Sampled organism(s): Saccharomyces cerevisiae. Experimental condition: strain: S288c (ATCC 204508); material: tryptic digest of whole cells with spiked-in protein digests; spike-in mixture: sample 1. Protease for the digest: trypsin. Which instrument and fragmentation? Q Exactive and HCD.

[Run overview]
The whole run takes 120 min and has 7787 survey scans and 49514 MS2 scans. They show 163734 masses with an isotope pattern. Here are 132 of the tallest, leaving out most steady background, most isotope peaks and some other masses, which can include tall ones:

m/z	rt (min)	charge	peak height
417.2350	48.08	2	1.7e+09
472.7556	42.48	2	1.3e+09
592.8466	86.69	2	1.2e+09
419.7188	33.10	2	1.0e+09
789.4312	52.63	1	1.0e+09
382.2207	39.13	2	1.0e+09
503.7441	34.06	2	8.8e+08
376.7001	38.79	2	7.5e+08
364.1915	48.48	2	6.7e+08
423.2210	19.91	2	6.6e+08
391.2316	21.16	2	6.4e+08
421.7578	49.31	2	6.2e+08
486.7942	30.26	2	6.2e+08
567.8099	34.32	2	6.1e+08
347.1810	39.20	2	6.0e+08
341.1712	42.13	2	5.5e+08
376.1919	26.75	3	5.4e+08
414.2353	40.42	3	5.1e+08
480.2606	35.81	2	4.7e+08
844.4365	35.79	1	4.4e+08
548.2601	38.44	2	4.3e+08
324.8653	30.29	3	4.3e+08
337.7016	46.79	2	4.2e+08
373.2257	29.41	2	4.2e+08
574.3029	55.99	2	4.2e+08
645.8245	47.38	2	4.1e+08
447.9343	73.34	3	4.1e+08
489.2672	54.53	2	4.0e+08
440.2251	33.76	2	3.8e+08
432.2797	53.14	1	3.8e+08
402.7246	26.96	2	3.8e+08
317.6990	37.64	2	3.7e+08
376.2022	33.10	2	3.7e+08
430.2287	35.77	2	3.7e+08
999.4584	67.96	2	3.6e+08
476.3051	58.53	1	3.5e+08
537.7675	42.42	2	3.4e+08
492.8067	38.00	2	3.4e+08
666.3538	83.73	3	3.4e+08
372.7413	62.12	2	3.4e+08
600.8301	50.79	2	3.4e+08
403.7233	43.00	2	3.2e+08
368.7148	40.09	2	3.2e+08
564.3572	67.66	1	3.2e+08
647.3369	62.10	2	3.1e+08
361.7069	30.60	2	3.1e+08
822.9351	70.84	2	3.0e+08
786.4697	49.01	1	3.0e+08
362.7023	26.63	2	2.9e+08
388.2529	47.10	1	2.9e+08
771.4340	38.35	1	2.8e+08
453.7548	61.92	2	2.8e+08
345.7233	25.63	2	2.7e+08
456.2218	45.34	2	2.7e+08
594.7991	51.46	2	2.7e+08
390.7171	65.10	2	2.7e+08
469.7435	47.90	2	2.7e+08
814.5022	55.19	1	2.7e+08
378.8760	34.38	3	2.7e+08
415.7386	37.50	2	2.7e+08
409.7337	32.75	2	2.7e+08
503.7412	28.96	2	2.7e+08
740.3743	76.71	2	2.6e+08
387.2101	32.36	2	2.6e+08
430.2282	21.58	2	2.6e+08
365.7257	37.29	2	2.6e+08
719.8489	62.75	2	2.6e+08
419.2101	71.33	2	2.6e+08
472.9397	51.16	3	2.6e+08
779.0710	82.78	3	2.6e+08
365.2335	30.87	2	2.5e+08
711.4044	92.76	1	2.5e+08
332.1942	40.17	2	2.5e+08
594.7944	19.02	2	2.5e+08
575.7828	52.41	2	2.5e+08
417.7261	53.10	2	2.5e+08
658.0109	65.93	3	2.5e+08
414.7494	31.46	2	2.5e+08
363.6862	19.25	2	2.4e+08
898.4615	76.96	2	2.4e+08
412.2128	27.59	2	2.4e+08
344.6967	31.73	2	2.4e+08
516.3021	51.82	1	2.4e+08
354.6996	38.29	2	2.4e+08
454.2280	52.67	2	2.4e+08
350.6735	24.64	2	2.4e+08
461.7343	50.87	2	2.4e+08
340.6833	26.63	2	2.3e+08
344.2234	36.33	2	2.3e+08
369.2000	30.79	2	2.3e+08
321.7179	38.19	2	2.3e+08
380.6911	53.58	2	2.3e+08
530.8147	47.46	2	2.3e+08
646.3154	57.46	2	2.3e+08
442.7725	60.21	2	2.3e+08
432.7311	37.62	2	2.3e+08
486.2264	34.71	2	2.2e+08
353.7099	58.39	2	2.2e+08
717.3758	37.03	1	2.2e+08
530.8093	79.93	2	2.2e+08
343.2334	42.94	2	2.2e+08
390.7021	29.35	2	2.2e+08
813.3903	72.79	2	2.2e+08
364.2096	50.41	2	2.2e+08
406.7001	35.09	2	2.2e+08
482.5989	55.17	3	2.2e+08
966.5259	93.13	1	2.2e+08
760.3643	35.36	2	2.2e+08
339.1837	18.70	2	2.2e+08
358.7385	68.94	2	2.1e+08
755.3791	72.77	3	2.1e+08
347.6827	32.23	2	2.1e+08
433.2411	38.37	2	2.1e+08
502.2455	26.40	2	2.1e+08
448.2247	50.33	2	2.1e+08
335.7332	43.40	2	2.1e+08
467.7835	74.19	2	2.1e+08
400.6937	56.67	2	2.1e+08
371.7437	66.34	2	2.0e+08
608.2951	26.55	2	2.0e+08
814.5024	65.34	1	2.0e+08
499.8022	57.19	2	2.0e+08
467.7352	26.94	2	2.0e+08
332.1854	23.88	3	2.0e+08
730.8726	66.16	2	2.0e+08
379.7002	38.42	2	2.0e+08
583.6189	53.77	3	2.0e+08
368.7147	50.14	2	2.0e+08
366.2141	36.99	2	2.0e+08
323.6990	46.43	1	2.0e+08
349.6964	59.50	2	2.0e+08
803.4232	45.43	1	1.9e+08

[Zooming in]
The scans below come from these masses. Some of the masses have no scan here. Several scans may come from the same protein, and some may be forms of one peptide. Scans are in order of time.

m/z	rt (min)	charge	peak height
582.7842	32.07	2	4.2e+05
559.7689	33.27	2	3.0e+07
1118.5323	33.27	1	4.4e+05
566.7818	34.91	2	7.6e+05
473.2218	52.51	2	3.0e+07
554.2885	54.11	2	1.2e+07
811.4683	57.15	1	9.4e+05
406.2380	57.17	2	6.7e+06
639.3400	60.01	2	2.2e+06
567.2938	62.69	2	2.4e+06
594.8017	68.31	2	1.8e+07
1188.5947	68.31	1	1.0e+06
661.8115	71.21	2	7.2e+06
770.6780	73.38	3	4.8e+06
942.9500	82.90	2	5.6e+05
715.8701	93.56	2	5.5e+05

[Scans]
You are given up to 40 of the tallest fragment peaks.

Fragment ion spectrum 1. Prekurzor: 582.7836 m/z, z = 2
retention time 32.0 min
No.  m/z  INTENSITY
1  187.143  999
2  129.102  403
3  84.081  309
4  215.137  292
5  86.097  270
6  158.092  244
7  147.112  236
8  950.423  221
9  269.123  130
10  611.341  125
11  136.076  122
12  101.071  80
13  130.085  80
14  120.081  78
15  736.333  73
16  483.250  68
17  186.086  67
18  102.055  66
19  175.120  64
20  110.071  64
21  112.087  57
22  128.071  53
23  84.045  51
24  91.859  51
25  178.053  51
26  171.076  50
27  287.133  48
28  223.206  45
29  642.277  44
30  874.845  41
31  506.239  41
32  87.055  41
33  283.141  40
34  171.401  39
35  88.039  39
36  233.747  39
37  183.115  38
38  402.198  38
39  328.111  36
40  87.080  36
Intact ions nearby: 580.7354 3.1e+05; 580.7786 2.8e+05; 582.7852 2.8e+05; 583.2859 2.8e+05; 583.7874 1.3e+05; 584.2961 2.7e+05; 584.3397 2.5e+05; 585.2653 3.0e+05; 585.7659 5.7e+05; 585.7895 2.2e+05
Leading candidate: TIVDTETEEK
Assignment confidence: highly likely
Lower-ranked matches: none close
Peak assignments:
84.05 → E-H2O immonium
84.08 → K-NH3 immonium
86.10 → L/I immonium
88.04 → D immonium
102.06 → E immonium
129.10 → y1-H2O
130.09 → y1-NH3
147.11 → y1
187.14 → a2
215.14 → b2
506.24 → y4
736.33 → y6
950.42 → y8

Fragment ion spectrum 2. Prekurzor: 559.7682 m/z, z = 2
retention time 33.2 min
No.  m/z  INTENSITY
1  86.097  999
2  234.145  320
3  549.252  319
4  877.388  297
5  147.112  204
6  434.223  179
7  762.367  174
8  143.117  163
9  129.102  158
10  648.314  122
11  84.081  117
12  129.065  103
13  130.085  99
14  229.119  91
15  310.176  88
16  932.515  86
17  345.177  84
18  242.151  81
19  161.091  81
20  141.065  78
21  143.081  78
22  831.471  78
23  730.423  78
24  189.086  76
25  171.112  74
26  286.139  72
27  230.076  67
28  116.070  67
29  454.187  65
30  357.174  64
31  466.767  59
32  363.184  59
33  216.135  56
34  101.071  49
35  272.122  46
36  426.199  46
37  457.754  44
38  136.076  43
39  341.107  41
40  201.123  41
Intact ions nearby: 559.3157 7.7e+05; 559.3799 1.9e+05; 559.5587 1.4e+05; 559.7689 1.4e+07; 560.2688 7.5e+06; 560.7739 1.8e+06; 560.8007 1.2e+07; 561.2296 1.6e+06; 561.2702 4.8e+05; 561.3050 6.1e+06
Leading candidate: AGLDNVDAESK
Assignment confidence: almost certain
Lower-ranked matches: none close
Peak assignments:
84.08 → K-NH3 immonium
86.10 → L/I immonium
101.07 → a2
129.07 → b2
129.10 → y1-H2O
130.09 → y1-NH3
143.12 → internal GL-CO
147.11 → y1
171.11 → internal GL
201.12 → internal LD-CO
216.14 → y2-H2O
229.12 → internal LD
230.08 → internal DN
234.15 → y2
242.15 → b3
286.14 → internal GLD
345.18 → y3-H2O
357.17 → b4
363.18 → y3
434.22 → y4
454.19 → b5-NH3
549.25 → y5
648.31 → y6
762.37 → y7
877.39 → y8

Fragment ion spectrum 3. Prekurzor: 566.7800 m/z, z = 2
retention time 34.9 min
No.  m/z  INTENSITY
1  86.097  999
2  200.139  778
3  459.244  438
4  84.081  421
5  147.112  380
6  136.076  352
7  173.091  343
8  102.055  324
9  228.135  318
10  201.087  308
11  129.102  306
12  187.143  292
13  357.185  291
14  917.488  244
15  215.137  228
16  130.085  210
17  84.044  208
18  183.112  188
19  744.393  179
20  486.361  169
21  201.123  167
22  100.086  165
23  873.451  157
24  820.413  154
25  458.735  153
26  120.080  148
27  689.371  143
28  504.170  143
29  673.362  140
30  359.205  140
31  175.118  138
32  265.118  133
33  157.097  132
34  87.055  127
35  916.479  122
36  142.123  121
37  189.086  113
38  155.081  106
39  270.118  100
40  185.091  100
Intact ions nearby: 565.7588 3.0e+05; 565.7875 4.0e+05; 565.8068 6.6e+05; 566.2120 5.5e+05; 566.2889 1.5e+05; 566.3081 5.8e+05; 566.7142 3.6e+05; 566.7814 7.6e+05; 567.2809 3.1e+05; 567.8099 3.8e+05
Leading candidate: TVNTANQQEK
Assignment confidence: about even
Lower-ranked matches: TSPRC[+57.0215]QNAAK [less likely]
Different peptides fit this precursor.
Peak assignments, assuming the first:
84.04 → E-H2O immonium
84.08 → K-NH3 immonium
87.06 → N immonium
102.06 → E immonium
129.10 → y1-H2O
130.09 → y1-NH3
147.11 → y1
183.11 → b2-H2O
201.12 → b2

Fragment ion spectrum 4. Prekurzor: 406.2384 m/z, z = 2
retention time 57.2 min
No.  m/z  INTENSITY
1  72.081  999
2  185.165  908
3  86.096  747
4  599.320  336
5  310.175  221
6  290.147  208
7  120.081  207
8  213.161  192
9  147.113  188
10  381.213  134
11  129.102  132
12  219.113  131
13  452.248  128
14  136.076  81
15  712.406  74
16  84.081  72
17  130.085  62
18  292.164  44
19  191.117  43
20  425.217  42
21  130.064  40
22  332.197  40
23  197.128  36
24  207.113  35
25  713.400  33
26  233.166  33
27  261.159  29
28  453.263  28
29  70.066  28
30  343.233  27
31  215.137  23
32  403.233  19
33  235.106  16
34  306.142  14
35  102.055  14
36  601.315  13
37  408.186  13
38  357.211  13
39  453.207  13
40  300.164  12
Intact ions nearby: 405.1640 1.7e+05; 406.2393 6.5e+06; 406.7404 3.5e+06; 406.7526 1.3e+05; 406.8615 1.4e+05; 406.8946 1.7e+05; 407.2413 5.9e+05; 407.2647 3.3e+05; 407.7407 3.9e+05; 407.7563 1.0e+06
Leading candidate: VLFAAYK
Assignment confidence: almost certain
Lower-ranked matches: none close
Peak assignments:
72.08 → V immonium
84.08 → K-NH3 immonium
86.10 → L/I immonium
120.08 → F immonium
129.10 → y1-H2O
130.09 → y1-NH3
136.08 → Y immonium
147.11 → y1
185.17 → a2
191.12 → internal FA-CO
207.11 → internal AY-CO
213.16 → b2
219.11 → internal FA
233.17 → internal LF-CO
235.11 → internal AY
261.16 → internal LF
292.16 → y2-H2O
300.16 → y5^2
310.18 → y2
332.20 → internal LFA
381.21 → y3
403.23 → internal LFAA
452.25 → y4
599.32 → y5
712.41 → y6

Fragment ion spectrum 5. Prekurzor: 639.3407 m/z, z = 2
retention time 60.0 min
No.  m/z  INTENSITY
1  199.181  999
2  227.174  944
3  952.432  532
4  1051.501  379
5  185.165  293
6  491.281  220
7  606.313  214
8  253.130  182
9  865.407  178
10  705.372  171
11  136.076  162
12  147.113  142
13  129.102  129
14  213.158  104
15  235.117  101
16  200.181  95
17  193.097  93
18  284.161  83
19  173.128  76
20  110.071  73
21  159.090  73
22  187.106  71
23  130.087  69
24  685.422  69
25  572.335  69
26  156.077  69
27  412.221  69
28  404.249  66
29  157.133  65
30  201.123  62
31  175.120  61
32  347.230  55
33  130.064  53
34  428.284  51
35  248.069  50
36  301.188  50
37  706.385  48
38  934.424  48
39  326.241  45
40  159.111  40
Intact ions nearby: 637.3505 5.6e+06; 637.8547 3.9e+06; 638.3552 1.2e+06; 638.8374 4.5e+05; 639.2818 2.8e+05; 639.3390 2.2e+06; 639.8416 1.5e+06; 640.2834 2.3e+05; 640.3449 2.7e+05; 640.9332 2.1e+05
Leading candidate: LLVSC[+57.0215]VDSGSIK
Assignment confidence: almost certain
Lower-ranked matches: none close
Peak assignments:
129.10 → y1-H2O
130.09 → y1-NH3
147.11 → y1
159.11 → internal VS-CO
173.13 → internal SI-CO
185.17 → internal LV-CO
187.11 → internal VS
199.18 → a2
201.12 → internal SI
213.16 → internal LV
227.17 → b2
248.07 → internal SC[+57.0215]
326.24 → b3
347.23 → y3
404.25 → y4
491.28 → y5
606.31 → y6
705.37 → y7
865.41 → y8
934.42 → y9-H2O
952.43 → y9
1051.50 → y10

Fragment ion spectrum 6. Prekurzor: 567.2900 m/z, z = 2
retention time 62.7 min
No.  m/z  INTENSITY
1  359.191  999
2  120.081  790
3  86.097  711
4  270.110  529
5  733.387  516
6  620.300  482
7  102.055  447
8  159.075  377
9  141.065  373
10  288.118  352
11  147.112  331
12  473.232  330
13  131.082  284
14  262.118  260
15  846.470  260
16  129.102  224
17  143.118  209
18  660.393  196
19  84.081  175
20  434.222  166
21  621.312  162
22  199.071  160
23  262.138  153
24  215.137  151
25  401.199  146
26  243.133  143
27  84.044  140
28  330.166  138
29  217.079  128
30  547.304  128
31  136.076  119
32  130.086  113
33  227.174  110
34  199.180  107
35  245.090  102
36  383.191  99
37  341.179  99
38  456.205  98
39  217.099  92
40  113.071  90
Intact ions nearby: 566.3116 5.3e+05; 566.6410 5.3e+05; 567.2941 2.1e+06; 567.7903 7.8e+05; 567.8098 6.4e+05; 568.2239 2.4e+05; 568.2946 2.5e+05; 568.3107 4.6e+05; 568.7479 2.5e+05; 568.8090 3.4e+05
Leading candidate: ASELLFNPDK
Assignment confidence: highly likely
Lower-ranked matches: none close
Peak assignments:
84.04 → E-H2O immonium
84.08 → K-NH3 immonium
86.10 → L/I immonium
102.06 → E immonium
120.08 → F immonium
129.10 → y1-H2O
130.09 → y1-NH3
131.08 → a2
141.07 → b2-H2O
147.11 → y1
159.08 → b2
199.07 → internal SE-H2O
199.18 → internal LL-CO
215.14 → internal EL-CO
217.08 → internal SE
227.17 → internal LL
243.13 → internal EL
262.12 → internal FN
262.14 → y2
270.11 → b3-H2O
288.12 → b3
330.17 → internal SEL
341.18 → y3-H2O
359.19 → y3
383.19 → b4-H2O
401.20 → b4
456.21 → y4-NH3
473.23 → y4
620.30 → y5
733.39 → y6
846.47 → y7

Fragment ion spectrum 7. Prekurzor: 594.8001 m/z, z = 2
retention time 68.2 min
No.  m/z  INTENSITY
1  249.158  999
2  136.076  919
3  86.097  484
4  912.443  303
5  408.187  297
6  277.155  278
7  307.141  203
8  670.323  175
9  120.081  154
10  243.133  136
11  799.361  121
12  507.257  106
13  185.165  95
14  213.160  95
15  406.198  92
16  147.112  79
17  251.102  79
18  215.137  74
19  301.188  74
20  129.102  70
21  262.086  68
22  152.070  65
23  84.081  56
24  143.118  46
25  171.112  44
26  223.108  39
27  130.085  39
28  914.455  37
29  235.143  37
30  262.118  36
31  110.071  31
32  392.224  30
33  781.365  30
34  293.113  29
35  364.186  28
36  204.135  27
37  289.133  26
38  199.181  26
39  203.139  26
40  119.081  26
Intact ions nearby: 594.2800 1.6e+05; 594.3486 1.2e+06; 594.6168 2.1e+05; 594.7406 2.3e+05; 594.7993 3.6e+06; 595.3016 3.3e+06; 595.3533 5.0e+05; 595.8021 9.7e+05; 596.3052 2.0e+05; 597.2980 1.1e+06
Leading candidate: YILEYVTC[+57.0215]K
Assignment confidence: almost certain
Lower-ranked matches: none close
Peak assignments:
84.08 → K-NH3 immonium
86.10 → L/I immonium
129.10 → y1-H2O
130.09 → y1-NH3
136.08 → Y immonium
147.11 → y1
215.14 → internal LE-CO
243.13 → internal LE
249.16 → a2
262.09 → internal TC[+57.0215]
277.16 → b2
289.13 → y2-H2O
293.11 → internal EY
307.14 → y2
364.19 → internal YVT
406.20 → internal LEY
408.19 → y3
507.26 → y4
670.32 → y5
781.37 → y6-H2O
799.36 → y6
912.44 → y7

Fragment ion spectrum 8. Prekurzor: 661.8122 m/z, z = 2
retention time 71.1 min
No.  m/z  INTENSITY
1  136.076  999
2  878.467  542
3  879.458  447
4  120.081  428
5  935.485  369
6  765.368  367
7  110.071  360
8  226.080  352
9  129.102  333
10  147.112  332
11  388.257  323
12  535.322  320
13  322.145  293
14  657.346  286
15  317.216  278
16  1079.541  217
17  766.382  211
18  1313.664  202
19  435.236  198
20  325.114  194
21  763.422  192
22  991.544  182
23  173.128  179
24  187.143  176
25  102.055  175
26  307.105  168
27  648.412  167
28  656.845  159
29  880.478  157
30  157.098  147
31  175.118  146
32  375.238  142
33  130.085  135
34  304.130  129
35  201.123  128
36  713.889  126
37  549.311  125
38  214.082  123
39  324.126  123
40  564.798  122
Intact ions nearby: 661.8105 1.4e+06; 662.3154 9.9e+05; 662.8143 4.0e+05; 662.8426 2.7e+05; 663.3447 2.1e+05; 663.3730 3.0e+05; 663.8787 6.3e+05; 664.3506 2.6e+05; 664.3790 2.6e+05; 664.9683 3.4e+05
Leading candidate: ENGSGDDLFAGLK
Assignment confidence: almost certain
Lower-ranked matches: none close
Peak assignments:
102.06 → a1
120.08 → F immonium
129.10 → y1-H2O
130.09 → y1-NH3
147.11 → y1
226.08 → b2-H2O
317.22 → y3
388.26 → y4
535.32 → y5
648.41 → y6
763.42 → y7
878.47 → y8
935.49 → y9
1079.54 → y11

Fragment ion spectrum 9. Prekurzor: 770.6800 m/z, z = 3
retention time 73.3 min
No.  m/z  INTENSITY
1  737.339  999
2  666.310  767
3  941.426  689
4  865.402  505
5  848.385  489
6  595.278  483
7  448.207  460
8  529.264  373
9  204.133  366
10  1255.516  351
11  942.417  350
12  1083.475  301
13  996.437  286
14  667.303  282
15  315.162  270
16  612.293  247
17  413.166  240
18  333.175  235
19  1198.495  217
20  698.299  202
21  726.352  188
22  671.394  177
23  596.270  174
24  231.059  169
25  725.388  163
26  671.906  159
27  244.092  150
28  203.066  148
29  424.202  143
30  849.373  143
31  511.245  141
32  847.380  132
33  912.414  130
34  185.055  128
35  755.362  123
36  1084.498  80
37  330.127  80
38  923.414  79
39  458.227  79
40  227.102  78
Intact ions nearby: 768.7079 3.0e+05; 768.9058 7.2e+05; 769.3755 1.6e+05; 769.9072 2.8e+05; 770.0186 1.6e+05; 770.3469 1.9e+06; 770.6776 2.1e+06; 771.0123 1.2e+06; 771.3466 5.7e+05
Leading candidate: DDVKAPEGELGDSMQAAFDEGK isolated at M+1
Assignment confidence: almost certain
Lower-ranked matches: none close
Peak assignments:
203.07 → a2
204.13 → y2
227.10 → internal PE
231.06 → b2
315.16 → y3-H2O
330.13 → b3
333.18 → y3
413.17 → internal PEGE
424.20 → y8-H2O^2
448.21 → y4
458.23 → b4
511.25 → b5-H2O
529.26 → b5
595.28 → y5
666.31 → y6
737.34 → y7
755.36 → b7
847.38 → y8-H2O
848.39 → y8-NH3
849.37 → b17-NH3^2
865.40 → y8
923.41 → b9-H2O
941.43 → b9
996.44 → y9
1083.48 → y10
1198.50 → y11
1255.52 → y12

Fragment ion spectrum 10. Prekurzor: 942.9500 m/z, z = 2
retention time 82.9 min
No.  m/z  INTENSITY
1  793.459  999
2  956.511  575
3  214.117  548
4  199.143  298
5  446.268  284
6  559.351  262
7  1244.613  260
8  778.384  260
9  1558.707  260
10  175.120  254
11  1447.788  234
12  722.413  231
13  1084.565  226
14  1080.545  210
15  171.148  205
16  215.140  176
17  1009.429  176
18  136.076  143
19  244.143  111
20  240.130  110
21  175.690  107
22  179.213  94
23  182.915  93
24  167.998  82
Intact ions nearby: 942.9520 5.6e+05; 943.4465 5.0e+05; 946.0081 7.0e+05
Leading candidate: unassigned

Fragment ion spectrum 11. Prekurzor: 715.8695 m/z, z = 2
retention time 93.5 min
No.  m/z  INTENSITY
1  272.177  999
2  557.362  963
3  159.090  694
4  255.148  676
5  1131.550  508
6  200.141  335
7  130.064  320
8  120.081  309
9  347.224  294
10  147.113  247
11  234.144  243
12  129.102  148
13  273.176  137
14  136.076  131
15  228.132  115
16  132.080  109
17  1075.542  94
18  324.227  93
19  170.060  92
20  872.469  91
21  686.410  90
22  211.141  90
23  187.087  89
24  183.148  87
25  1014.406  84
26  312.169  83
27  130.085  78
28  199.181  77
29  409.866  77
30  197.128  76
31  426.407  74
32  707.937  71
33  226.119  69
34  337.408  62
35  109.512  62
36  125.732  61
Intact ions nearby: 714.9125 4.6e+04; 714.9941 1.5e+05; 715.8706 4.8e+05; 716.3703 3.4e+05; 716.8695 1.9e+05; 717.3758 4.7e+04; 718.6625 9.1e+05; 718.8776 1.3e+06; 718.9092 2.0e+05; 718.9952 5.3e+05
Leading candidate: WLGSDWEPILSK
Assignment confidence: almost certain
Lower-ranked matches: none close
Peak assignments:
129.10 → y1-H2O
130.09 → y1-NH3
147.11 → y1
159.09 → W immonium
183.15 → internal PI-CO
211.14 → internal PI
234.14 → y2
272.18 → a2
324.23 → internal PIL
347.22 → y3
557.36 → y5
686.41 → y6
1131.55 → y10

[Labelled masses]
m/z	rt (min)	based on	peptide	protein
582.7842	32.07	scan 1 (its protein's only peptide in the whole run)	TIVDTETEEK	STE6 (rests on one peptide)
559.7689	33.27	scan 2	AGLDNVDAESK	SUI3
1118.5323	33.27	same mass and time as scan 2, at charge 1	AGLDNVDAESK	SUI3
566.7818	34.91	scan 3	TVNTANQQEK (uncertain)	GPA2, if the peptide is right
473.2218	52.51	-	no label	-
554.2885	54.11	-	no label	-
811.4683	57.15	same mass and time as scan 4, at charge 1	VLFAAYK	RPB11
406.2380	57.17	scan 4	VLFAAYK	RPB11
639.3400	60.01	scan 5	LLVSC[+57.0215]VDSGSIK	NSA1
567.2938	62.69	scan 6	ASELLFNPDK	NUP116
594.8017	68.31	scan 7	YILEYVTC[+57.0215]K	SUI3
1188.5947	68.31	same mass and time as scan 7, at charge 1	YILEYVTC[+57.0215]K	SUI3
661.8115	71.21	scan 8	ENGSGDDLFAGLK	SUI3
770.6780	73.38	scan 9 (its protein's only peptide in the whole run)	DDVKAPEGELGDSMQAAFDEGK isolated at M+1	ANB1 (rests on one peptide)
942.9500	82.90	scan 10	no label	-
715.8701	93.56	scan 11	WLGSDWEPILSK	GDB1

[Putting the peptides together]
- Scans 2, 7 and 8: 3 peptides of Eukaryotic translation initiation factor 2 subunit beta (SUI3, P09064). These scans cover residues 37-49, 103-113 and 229-237 of its 285 residues.